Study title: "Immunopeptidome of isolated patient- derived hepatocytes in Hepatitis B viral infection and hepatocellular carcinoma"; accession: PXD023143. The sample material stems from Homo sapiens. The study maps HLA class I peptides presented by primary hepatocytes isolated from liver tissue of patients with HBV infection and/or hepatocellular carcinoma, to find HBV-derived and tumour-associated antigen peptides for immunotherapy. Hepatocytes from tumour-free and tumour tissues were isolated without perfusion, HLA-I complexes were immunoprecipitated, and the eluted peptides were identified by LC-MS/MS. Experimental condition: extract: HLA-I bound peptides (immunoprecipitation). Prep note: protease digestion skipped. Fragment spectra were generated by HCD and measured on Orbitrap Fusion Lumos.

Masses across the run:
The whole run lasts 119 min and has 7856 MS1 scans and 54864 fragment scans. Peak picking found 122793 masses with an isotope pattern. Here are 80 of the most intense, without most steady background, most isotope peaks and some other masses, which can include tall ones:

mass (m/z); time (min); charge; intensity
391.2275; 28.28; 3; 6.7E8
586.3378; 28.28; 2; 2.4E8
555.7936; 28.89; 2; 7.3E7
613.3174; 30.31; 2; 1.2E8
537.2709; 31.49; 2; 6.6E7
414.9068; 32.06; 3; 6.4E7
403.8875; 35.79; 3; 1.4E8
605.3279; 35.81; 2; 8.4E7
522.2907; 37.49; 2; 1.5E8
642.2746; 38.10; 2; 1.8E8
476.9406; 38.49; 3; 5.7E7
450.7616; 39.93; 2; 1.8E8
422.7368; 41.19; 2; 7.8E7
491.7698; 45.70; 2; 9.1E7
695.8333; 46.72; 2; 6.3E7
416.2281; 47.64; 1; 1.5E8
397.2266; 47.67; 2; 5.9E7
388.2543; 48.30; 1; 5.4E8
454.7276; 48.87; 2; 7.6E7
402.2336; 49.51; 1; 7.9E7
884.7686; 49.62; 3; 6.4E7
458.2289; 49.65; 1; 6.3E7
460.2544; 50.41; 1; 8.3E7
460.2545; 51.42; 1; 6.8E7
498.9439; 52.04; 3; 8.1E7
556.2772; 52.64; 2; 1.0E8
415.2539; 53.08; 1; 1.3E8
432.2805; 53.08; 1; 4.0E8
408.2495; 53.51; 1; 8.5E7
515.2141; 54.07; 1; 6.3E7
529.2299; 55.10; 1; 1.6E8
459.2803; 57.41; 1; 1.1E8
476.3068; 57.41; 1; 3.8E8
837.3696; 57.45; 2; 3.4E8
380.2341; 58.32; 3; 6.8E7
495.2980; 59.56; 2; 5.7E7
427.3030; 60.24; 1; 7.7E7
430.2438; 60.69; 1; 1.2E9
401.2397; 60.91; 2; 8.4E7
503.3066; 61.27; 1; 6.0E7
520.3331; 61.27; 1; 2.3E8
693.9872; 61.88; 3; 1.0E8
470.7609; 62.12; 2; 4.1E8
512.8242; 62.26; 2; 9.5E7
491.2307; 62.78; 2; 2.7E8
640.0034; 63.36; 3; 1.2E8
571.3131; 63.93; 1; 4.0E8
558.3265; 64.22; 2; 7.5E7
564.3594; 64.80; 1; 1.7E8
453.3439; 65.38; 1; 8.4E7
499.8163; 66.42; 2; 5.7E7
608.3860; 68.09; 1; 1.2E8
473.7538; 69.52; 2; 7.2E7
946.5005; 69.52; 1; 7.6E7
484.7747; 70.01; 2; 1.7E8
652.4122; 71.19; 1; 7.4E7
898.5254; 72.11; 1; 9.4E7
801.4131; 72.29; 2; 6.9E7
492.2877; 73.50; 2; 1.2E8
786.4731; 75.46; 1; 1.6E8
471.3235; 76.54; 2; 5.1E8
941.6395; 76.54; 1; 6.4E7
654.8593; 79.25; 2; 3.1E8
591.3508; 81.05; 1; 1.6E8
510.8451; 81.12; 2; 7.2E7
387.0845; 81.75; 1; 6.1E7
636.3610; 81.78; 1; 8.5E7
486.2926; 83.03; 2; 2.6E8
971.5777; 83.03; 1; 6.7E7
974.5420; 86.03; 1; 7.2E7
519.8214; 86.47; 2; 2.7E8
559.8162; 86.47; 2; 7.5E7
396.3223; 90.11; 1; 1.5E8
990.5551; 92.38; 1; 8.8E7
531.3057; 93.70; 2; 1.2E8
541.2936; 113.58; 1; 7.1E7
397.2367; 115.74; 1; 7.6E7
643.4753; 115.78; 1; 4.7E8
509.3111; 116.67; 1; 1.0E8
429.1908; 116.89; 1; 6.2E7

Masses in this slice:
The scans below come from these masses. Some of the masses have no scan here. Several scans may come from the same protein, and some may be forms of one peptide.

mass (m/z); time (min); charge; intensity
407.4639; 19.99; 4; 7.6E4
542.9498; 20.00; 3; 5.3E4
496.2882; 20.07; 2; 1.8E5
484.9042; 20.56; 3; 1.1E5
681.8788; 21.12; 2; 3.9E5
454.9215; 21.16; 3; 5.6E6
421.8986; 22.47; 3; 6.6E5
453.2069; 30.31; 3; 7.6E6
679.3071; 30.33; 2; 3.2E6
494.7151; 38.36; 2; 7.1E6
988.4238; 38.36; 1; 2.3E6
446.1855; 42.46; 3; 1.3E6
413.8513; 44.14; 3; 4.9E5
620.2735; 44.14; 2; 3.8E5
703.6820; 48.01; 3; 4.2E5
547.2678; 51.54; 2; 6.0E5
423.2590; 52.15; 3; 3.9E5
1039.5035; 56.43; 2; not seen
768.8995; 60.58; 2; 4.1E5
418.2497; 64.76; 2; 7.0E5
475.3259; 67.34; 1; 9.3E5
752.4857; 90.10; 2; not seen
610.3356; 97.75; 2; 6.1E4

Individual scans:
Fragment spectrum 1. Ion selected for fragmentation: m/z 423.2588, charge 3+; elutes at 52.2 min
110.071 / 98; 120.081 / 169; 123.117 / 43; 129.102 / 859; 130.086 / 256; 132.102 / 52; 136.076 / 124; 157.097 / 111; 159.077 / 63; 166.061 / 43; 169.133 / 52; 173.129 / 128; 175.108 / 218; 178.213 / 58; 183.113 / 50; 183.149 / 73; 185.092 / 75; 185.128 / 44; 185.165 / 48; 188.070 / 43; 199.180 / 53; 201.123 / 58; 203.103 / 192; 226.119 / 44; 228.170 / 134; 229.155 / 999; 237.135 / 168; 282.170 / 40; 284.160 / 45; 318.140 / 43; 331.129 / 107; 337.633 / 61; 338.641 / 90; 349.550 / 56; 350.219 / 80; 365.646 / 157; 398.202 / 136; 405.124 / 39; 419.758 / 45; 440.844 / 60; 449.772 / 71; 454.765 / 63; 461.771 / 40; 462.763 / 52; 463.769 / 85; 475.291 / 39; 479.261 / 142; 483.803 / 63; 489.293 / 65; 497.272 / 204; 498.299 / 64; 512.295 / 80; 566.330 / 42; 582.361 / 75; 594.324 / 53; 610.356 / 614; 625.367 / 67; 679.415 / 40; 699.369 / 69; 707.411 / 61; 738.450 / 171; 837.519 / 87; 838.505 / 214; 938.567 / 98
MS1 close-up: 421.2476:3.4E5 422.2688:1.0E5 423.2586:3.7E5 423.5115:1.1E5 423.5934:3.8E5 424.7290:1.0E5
Labelled peaks:
ion	m/z
y(1)	132.102
a(2)	175.108
b(2)-H2O	185.092
b(2)	203.103
y(2)	229.155
b(3)-H2O	284.160
internal KPGD	398.202
y(8)++	419.758
b(9)-H2O++	454.765
b(9)++	463.769
y(9)-NH3++	475.291
y(9)++	483.803
internal PGDKV	497.272
b(6)-H2O	566.330
internal PGDKVI	610.356
b(7)	699.369
y(8)	838.505
Best candidate: TTVKPGDKVIPL (almost certain, 99%)

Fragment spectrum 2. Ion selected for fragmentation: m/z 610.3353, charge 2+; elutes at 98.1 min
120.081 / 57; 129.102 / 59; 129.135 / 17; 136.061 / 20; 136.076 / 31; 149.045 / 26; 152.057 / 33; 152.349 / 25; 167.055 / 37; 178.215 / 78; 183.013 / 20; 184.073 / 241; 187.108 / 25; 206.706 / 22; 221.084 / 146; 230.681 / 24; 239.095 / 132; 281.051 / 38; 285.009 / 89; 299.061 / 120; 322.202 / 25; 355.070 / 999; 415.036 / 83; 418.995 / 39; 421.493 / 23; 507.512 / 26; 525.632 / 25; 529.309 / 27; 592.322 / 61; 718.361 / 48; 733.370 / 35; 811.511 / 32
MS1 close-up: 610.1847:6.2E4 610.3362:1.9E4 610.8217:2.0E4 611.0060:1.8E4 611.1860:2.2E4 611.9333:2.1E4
Labelled peaks: -
Best candidate: not identified

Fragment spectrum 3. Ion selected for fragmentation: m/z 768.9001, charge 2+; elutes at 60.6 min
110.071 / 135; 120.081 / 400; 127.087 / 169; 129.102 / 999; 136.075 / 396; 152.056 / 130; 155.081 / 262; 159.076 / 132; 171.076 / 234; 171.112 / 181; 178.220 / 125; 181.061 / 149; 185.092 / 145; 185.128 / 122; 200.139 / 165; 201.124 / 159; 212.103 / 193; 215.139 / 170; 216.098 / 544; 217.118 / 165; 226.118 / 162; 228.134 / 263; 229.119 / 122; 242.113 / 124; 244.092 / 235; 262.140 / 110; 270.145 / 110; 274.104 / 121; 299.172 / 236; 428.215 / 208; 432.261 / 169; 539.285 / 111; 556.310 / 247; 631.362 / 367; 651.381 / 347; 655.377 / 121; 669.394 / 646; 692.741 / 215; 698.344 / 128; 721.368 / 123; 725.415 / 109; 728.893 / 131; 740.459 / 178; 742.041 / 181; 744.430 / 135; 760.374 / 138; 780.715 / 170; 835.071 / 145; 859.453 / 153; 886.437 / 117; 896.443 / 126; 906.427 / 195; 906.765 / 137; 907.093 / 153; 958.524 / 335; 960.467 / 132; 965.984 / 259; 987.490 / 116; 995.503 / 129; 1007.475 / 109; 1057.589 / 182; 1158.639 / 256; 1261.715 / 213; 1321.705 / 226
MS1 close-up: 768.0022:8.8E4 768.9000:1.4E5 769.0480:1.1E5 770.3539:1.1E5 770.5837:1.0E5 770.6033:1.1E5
Labelled peaks:
ion	m/z
Y immonium	136.075
b(2)	216.098
y(7)	744.430
y(8)	859.453
y(9)	958.524
y(10)	1057.589
y(11)	1158.639
y(12)	1321.705
Best candidate: SQYTVVDENAVAKI (highly likely, 90%)

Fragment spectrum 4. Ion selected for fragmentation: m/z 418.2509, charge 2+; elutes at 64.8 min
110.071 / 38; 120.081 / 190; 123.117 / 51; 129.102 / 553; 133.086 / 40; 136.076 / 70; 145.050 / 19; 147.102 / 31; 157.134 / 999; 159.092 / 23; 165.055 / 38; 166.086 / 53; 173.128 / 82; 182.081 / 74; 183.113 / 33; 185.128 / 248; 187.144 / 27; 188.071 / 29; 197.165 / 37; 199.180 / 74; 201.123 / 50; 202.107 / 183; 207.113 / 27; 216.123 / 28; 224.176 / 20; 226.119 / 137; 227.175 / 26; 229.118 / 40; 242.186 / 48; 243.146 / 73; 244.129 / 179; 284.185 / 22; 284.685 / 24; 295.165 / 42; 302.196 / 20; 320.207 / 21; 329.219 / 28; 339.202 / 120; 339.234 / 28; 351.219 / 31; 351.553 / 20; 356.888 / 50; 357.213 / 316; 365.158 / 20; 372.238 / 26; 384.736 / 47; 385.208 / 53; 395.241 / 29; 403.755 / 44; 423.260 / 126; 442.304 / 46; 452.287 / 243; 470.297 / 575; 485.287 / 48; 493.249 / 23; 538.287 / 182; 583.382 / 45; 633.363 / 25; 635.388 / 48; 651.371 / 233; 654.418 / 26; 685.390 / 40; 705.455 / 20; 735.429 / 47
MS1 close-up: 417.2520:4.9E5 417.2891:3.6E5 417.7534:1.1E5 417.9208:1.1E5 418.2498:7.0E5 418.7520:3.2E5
Labelled peaks: -
Best candidate: unidentified

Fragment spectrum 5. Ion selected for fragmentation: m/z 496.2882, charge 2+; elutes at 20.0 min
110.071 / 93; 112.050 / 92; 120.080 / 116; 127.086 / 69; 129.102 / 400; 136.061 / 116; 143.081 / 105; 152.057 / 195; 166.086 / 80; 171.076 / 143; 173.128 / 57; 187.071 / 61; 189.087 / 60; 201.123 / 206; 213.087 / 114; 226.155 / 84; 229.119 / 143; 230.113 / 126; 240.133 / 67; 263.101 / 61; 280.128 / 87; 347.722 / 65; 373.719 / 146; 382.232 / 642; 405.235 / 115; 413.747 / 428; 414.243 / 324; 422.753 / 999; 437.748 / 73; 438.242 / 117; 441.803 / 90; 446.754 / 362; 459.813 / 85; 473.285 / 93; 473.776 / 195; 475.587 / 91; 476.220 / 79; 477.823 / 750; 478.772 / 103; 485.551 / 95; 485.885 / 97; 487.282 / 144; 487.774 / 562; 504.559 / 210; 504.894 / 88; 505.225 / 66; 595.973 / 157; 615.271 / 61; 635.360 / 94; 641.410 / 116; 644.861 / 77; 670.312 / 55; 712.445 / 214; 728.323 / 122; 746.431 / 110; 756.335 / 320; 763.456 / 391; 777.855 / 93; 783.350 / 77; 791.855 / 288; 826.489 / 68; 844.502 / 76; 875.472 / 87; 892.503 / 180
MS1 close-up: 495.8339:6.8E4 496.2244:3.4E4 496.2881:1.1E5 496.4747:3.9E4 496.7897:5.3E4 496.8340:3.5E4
Labelled peaks:
ion	m/z
F immonium	120.080
y(1)	166.086
a(2)	201.123
b(2)	229.119
y(4)++	240.133
y(2)-NH3	263.101
y(2)	280.128
b(6)-H2O++	347.722
y(6)-NH3++	373.719
y(6)++	382.232
b(7)-NH3++	405.235
b(7)++	413.747
internal EKR	414.243
y(7)-H2O++	437.748
y(7)-NH3++	438.242
y(7)++	446.754
prec-H2O++	487.282
prec-NH3++	487.774
y(5)	635.360
b(5)	641.410
b(6)	712.445
y(6)-NH3	746.431
y(6)	763.456
b(7)	826.489
y(7)-NH3	875.472
y(7)	892.503
Best candidate: VEKRKANF (almost certain, 99%)

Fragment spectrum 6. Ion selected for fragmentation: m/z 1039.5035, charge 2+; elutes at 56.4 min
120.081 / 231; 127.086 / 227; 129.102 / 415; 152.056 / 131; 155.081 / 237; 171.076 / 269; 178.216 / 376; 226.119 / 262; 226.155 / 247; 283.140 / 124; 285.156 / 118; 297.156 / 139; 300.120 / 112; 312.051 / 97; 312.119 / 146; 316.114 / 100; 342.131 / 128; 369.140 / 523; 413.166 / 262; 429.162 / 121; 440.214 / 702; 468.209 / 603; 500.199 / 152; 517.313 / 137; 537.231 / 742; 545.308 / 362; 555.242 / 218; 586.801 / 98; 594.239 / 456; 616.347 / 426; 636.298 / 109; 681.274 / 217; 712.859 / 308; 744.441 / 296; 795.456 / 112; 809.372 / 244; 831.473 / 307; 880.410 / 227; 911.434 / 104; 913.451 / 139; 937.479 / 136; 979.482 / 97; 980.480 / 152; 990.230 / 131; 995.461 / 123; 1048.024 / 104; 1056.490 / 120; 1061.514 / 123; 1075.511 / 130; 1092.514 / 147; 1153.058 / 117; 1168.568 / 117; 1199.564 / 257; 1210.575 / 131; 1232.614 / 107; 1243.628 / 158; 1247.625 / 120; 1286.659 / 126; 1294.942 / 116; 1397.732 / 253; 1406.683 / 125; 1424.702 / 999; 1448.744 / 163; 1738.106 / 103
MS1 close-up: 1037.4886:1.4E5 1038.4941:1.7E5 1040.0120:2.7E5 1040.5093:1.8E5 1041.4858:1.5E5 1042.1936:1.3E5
Labelled peaks:
ion	m/z
internal SPD	300.120
b(3)	312.119
internal DEA	316.114
internal PDE	342.131
b(4)	369.140
internal PDEA	413.166
internal SPDE	429.162
a(5)	440.214
b(5)	468.209
b(6)-H2O	537.231
internal PKGYV	545.308
b(6)	555.242
y(5)	594.239
internal PKGYVA	616.347
b(7)-H2O	636.298
y(6)	681.274
y(13)++	712.859
y(7)	809.372
y(8)	880.410
b(18)++	913.451
y(9)	979.482
y(11)	1199.564
b(14)	1397.732
y(13)-H2O	1406.683
y(13)	1424.702
Best candidate: (pyro)-QEAGVSVPKGYVAKSPDEAY (almost certain, 99%)

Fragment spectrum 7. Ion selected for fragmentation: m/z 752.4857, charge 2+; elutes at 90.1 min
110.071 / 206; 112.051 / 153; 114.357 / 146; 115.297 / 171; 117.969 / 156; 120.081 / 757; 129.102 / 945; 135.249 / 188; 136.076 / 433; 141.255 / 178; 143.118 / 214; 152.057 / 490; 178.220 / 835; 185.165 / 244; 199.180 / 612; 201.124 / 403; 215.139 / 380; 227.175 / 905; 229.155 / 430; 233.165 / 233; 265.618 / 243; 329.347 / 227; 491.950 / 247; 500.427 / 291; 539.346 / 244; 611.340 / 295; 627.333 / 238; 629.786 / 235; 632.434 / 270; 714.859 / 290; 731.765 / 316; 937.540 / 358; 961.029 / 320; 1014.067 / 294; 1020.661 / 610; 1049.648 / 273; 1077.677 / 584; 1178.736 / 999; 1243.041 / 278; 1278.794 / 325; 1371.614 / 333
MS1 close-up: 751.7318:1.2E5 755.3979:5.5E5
Labelled peaks:
ion	m/z
a(2)	199.180
b(2)	227.175
y(2)	229.155
y(10)++	539.346
b(10)	1020.661
y(10)	1077.677
y(11)	1178.736
Best candidate: LLVTGPLVLNRVPL (highly likely, 90%)

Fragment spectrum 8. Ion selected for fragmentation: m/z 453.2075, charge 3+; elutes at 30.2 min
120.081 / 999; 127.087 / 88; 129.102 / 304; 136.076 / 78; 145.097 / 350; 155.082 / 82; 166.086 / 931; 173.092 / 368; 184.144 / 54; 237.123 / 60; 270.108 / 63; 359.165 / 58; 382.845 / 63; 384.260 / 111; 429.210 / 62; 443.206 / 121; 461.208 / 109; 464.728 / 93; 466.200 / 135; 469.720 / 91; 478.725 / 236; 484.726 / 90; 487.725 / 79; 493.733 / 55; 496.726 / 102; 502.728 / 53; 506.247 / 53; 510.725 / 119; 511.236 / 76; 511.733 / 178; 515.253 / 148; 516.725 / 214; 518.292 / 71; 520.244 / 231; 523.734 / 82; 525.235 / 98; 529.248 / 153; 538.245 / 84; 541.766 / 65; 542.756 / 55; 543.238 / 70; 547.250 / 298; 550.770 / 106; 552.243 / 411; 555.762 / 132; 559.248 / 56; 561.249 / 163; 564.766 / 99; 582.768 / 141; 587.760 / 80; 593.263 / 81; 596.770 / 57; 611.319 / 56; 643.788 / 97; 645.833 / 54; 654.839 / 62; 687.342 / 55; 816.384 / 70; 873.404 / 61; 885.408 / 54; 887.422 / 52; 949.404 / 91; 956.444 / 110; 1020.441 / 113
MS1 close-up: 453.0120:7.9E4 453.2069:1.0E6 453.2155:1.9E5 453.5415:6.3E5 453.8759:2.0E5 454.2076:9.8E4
Labelled peaks:
ion	m/z
F immonium	120.081
a(2)	145.097
b(2)-H2O	155.082
y(1)	166.086
b(2)	173.092
y(2)	237.123
b(3)-H2O	270.108
y(8)-NH3++	469.720
b(9)++	510.725
b(10)-H2O++	552.243
b(5)	559.248
b(10)++	561.249
b(11)-H2O++	587.760
y(10)++	593.263
b(11)++	596.770
y(11)++	643.788
b(6)	687.342
b(7)	816.384
b(8)	873.404
b(9)-CH4SO	956.444
b(9)	1020.441
Best candidate: ATDDRKEGM(ox)TAF (almost certain, 99%)

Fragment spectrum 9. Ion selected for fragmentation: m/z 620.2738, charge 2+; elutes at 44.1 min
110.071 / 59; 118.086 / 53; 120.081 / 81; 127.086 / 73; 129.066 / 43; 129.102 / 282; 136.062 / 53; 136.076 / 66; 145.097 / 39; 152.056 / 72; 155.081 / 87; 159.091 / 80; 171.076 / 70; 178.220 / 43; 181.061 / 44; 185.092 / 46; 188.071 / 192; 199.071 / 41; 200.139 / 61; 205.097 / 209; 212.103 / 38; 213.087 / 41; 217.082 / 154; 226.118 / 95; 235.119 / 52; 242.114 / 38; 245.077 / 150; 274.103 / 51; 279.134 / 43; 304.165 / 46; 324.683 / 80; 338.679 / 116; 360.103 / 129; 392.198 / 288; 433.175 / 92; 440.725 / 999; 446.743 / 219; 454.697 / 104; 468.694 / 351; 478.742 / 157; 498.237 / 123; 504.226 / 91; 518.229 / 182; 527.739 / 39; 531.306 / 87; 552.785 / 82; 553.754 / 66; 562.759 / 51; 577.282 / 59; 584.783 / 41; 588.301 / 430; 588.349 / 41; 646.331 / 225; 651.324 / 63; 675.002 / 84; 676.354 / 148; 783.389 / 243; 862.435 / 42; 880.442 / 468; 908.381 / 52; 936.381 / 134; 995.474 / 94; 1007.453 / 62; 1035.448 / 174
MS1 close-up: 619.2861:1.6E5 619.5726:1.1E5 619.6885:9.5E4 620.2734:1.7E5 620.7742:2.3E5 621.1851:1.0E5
Labelled peaks:
ion	m/z
H immonium	110.071
W immonium	159.091
internal DP-CO	185.092
y(1)	205.097
internal DP	213.087
a(2)	217.082
internal PH	235.119
b(2)	245.077
y(2)	304.165
b(3)	360.103
y(6)++	392.198
b(7)++	433.175
y(7)++	440.725
b(8)++	468.694
y(8)++	498.237
b(9)++	518.229
y(4)	531.306
y(9)-H2O++	553.754
y(9)++	562.759
internal PHDRA	577.282
y(5)	646.331
internal PHDRAV	676.354
y(6)	783.389
y(7)-H2O	862.435
y(7)	880.442
a(8)	908.381
b(8)	936.381
y(8)	995.474
a(9)	1007.453
b(9)	1035.448
Best candidate: DEDPHDRAVW (almost certain, 99%)

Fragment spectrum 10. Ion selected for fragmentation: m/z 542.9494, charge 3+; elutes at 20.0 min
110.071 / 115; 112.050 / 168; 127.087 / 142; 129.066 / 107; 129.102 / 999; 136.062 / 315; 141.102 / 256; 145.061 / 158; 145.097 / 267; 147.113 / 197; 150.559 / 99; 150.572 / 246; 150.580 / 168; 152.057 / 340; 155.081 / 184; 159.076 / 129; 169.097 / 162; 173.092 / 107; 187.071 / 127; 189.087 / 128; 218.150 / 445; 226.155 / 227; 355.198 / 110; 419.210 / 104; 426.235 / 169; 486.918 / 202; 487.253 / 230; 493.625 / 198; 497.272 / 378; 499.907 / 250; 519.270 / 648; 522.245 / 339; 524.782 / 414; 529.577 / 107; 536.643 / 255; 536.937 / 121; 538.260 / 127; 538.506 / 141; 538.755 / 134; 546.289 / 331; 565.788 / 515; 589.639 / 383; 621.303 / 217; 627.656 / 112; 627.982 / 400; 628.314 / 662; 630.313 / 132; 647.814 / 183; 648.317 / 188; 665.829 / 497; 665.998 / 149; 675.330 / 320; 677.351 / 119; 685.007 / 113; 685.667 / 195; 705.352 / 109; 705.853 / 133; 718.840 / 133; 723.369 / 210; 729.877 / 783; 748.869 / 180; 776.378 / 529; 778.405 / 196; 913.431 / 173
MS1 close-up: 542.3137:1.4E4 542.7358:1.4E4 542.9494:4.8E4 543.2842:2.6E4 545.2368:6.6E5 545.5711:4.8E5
Labelled peaks:
ion	m/z
y(1)-H2O	129.102
a(2)	141.102
y(1)	147.113
b(2)	169.097
y(2)	218.150
internal PEK	355.198
b(8)++	426.235
y(14)+++	486.918
y(14)+++ isotope	487.253
b(5)	497.272
y(15)+++	519.270
y(6)	546.289
y(11)++	565.788
y(12)-H2O++	621.303
y(12)++	630.313
y(13)++	665.829
y(7)	675.330
b(14)++	705.352
b(14)++ isotope	705.853
b(7)	723.369
y(14)++	729.877
y(8)	776.378
y(15)++	778.405
Best candidate: APKAEPEKTEGAAEAK (almost certain, 99%)

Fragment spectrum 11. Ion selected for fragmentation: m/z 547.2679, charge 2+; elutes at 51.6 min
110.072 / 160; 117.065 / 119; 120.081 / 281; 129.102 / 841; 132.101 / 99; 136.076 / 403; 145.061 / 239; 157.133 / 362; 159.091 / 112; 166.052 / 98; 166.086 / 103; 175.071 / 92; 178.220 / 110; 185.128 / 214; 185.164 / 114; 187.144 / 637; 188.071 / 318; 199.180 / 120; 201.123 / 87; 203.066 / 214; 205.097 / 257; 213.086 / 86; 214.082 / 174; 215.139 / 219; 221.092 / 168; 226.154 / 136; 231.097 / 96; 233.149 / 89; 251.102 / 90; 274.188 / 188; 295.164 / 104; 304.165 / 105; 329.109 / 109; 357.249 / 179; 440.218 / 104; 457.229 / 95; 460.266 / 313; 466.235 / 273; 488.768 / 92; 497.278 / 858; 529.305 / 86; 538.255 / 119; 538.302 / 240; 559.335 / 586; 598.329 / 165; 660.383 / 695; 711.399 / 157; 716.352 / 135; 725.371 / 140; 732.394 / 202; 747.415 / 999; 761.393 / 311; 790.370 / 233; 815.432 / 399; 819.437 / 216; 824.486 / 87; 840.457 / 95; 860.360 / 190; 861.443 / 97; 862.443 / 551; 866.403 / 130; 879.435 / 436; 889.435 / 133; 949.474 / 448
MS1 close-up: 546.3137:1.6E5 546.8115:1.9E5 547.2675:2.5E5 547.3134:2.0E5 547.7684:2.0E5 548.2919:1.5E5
Labelled peaks:
ion	m/z
a(2)	117.065
b(2)	145.061
W immonium	159.091
y(1)	205.097
b(3)-H2O	214.082
y(2)	304.165
b(4)-H2O	329.109
y(3)	460.266
y(8)-H2O++	466.235
y(4)	559.335
y(5)	660.383
y(6)	747.415
b(8)	790.370
a(9)	861.443
y(7)	862.443
b(9)	889.435
y(8)	949.474
Best candidate: GSSDSTVRVW (almost certain, 99%)

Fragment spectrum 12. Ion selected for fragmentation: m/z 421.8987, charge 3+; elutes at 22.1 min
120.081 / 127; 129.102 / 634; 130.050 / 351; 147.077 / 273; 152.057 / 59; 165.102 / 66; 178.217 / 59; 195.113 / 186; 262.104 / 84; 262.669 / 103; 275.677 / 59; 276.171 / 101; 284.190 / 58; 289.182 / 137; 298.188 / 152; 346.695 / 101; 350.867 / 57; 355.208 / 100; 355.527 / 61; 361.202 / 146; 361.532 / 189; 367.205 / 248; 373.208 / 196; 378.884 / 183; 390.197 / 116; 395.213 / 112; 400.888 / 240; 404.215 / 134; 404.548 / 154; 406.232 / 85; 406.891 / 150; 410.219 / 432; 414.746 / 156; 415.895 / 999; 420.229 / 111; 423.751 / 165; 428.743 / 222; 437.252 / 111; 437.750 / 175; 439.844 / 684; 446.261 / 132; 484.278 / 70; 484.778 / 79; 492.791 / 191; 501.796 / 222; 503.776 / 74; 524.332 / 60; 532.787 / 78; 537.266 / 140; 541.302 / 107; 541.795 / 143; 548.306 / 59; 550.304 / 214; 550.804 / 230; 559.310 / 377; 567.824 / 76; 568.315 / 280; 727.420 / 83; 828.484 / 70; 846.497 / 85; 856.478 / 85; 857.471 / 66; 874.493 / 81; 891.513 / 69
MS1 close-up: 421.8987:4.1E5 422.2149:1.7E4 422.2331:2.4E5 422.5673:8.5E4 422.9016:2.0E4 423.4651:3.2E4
Labelled peaks:
ion	m/z
F immonium	120.081
y(1)-NH3	130.050
y(1)	147.077
y(2)	262.104
b(4)-H2O++	262.669
internal FK	276.171
b(5)-H2O++	298.188
b(6)-H2O++	355.208
y(9)+++	378.884
y(3)	390.197
prec-H2O+++	415.895
b(7)-H2O++	428.743
b(7)++	437.750
b(8)-H2O++	492.791
b(8)++	501.796
y(8)++	503.776
b(4)-H2O	524.332
y(4)	537.266
b(9)-H2O++	550.304
b(9)-H2O++ isotope	550.804
b(9)++	559.310
y(9)++	567.824
b(6)	727.420
a(7)	846.497
b(7)-H2O	856.478
b(7)-NH3	857.471
b(7)	874.493
Best candidate: EKRKANFKDQ (almost certain, 99%)

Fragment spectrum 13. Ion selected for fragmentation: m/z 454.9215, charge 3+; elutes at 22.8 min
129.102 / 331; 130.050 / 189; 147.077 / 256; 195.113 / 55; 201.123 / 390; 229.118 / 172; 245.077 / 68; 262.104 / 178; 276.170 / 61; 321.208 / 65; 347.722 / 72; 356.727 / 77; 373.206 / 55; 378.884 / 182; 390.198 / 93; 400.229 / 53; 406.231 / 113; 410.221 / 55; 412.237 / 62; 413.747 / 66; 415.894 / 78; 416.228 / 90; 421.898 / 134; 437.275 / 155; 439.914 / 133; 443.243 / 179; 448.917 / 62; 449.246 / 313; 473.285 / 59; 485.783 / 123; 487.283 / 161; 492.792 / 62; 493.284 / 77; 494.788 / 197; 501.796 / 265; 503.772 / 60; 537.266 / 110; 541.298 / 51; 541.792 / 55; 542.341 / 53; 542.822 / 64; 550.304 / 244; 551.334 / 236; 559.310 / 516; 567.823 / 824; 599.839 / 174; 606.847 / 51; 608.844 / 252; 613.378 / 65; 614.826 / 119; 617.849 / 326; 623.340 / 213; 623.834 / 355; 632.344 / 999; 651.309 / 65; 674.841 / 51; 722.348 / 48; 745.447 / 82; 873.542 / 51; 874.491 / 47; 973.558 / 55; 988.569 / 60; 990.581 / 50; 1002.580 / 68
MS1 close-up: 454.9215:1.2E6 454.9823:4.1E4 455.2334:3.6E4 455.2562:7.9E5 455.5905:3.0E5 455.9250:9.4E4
Compared with scan 12, this peptide measures about 99.07 Da heavier. The peaks in common include that scan's y(1), y(2), y(3), y(4), y(8)++, y(9)++ and y(9)+++. Moved by the same mass, divided by the ion's charge: scan 12's b(7) to 973.558 (b(8) here), b(7)++ to 487.283 (b(8)++ here), b(8)++ to 551.334 (b(9)++ here), b(9)++ to 608.844 (b(10)++ here).
Labelled peaks:
ion	m/z
y(1)-NH3	130.050
y(1)	147.077
a(2)	201.123
b(2)	229.118
y(2)-NH3	245.077
y(2)	262.104
internal FK	276.170
b(5)++	321.208
b(6)-H2O++	347.722
b(6)++	356.727
y(9)+++	378.884
y(3)	390.198
b(7)++	413.747
y(10)+++	421.898
prec-H2O+++	448.917
prec-NH3+++	449.246
b(8)++	487.283
y(8)++	503.772
y(4)	537.266
internal EKRK	542.341
b(9)-NH3++	542.822
b(9)++	551.334
y(9)-NH3++	559.310
y(9)++	567.823
b(10)-H2O++	599.839
b(10)++	608.844
y(10)-H2O++	623.340
y(10)-NH3++	623.834
y(10)++	632.344
y(5)	651.309
y(6)	722.348
b(8)	973.558
Best candidate: VEKRKANFKDQ (almost certain, 99%)

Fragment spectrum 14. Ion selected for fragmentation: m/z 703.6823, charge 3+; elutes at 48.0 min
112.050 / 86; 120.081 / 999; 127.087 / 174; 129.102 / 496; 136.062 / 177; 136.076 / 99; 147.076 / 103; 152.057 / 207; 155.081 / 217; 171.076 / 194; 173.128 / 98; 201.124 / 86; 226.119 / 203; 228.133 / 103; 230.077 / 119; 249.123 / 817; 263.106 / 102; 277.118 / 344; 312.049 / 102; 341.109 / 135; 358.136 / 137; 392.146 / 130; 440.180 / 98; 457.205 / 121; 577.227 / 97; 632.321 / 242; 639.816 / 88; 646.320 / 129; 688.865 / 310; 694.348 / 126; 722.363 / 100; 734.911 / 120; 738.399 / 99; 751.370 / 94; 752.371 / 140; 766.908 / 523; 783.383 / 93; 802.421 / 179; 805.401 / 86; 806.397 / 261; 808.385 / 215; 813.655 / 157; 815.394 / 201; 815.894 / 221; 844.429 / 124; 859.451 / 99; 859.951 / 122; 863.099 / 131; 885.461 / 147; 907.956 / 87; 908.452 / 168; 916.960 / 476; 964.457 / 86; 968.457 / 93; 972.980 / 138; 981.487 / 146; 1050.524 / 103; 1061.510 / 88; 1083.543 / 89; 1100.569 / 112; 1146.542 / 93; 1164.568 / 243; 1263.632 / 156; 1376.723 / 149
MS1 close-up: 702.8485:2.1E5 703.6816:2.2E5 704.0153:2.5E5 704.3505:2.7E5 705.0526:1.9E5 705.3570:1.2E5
Labelled peaks:
ion	m/z
F immonium	120.081
internal AGV	228.133
internal DN	230.077
a(2)	249.123
b(2)	277.118
internal DNAG	358.136
b(3)	392.146
b(5)	577.227
y(12)++	632.321
y(13)++	688.865
y(15)-CH4SO++	734.911
y(14)++	738.399
y(7)	751.370
y(15)++	766.908
y(16)++	802.421
y(8)	808.385
y(17)++	859.451
y(17)++ isotope	859.951
y(18)-H2O++	907.956
y(18)-NH3++	908.452
y(18)++	916.960
y(19)-NH3++	972.980
y(19)++	981.487
y(10)	1050.524
y(11)-CH4SO	1100.569
y(11)-H2O	1146.542
y(11)	1164.568
y(12)	1263.632
y(13)	1376.723
Best candidate: FEDNAGVIVNNKGEM(ox)KGSAI (almost certain, 99%)

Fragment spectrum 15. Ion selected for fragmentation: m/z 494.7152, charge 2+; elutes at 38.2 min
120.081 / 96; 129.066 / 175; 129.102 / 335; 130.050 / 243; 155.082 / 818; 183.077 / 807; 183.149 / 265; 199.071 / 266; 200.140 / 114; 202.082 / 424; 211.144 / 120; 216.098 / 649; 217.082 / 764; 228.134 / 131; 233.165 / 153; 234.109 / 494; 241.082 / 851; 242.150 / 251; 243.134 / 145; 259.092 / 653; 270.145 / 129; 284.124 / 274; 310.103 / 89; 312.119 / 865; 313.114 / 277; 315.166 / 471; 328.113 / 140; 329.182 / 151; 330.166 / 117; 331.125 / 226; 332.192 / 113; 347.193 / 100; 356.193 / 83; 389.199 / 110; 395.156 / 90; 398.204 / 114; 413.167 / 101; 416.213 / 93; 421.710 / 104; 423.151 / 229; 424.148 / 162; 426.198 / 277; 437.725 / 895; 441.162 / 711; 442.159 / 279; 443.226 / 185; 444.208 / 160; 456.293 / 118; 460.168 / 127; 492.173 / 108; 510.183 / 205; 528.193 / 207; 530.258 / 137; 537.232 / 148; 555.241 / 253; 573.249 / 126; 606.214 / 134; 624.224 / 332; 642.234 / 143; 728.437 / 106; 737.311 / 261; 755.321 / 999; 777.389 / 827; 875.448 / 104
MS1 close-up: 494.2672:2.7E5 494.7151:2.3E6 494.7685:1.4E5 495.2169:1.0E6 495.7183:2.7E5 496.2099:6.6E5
Labelled peaks:
ion	m/z
y(2)-H2O	216.098
y(2)-NH3	217.082
y(2)	234.109
b(3)	284.124
y(3)-H2O	329.182
y(3)-NH3	330.166
y(3)	347.193
internal NIQ	356.193
b(4)-H2O	395.156
b(4)	413.167
y(4)-H2O	443.226
y(4)-NH3	444.208
b(5)-H2O	510.183
b(5)	528.193
b(6)-H2O	624.224
b(6)	642.234
b(7)-H2O	737.311
b(7)	755.321
Best candidate: DPAEDNIQS (highly likely, 95%)

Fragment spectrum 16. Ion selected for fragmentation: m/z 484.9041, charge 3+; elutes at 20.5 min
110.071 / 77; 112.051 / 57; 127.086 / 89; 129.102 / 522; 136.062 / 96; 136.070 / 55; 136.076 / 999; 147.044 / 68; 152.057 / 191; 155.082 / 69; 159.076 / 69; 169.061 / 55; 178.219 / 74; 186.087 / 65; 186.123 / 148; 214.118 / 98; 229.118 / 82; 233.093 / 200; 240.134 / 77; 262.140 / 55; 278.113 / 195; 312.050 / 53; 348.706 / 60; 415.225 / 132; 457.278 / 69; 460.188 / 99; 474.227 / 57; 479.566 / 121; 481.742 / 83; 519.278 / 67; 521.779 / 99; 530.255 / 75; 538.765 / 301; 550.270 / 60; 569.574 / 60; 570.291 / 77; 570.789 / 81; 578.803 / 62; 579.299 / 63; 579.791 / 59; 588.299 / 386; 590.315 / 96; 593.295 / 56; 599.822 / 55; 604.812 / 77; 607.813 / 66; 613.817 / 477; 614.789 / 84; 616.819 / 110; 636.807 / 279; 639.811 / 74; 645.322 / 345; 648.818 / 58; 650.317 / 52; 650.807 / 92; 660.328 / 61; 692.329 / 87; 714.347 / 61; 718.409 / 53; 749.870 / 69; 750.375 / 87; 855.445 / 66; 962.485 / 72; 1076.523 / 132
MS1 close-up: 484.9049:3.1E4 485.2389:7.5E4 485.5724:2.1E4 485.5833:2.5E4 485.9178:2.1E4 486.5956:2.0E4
Labelled peaks:
ion	m/z
Y immonium	136.076
internal NV-CO	186.123
internal NV	214.118
y(2)	262.140
b(2)	278.113
y(7)-H2O++	415.225
internal EKAK	457.278
y(8)++	481.742
y(4)	519.278
y(9)-NH3++	530.255
y(9)++	538.765
y(10)-H2O++	579.299
y(10)-NH3++	579.791
y(10)++	588.299
y(5)	590.315
y(11)-NH3++	636.807
y(11)++	645.322
b(11)++	660.328
y(6)	718.409
y(8)	962.485
y(9)	1076.523
Best candidate: YNVNDEKAKEKD (almost certain, 99%)

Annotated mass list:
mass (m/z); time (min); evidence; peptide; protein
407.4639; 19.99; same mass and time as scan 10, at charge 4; APKAEPEKTEGAAEAK; BASP1
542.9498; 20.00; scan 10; APKAEPEKTEGAAEAK; BASP1
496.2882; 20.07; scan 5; VEKRKANF; ECHS1
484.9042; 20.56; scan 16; YNVNDEKAKEKD; BASP1
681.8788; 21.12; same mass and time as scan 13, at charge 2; VEKRKANFKDQ; ECHS1
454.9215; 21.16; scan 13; VEKRKANFKDQ; ECHS1
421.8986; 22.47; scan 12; EKRKANFKDQ; ECHS1
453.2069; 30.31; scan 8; ATDDRKEGM(ox)TAF; ECHS1
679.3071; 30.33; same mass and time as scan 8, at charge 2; ATDDRKEGM(ox)TAF; ECHS1
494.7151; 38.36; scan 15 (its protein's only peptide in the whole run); DPAEDNIQS; NEB (rests on one peptide)
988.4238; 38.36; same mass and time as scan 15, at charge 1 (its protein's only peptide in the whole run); DPAEDNIQS; NEB (rests on one peptide)
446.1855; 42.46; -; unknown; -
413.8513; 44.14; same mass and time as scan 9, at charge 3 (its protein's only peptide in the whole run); DEDPHDRAVW; SNRNP35 (rests on one peptide)
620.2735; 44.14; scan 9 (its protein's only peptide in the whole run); DEDPHDRAVW; SNRNP35 (rests on one peptide)
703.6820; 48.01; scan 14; FEDNAGVIVNNKGEM(ox)KGSAI; RPL23
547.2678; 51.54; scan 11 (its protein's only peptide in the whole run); GSSDSTVRVW; BTRC (or a close relative) (rests on one peptide)
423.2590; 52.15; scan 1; TTVKPGDKVIPL; ADH1B (or a close relative)
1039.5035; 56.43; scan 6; (pyro)-QEAGVSVPKGYVAKSPDEAY; SUCLA2
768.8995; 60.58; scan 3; SQYTVVDENAVAKI; ADH1B (or a close relative)
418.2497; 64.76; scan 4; unknown; -
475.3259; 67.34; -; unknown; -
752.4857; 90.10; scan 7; LLVTGPLVLNRVPL; RPL6
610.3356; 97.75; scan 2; unknown; -

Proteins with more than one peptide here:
- Scans 1 and 3: 2 peptides of All-trans-retinol dehydrogenase [NAD(+)] ADH1B (ADH1B, P00325). These scans cover residues 82-93 and 148-161 of its 375 residues. Each could also come from a close relative.
- Scans 5, 8, 12 and 13: 4 peptides of Enoyl-CoA hydratase, mitochondrial (ECHS1, P30084). These scans cover residues 268-290 of its 290 residues.
- Scans 10 and 16: 2 peptides of Brain acid soluble protein 1 (BASP1, P80723). These scans cover residues 12-23 and 82-97 of its 227 residues.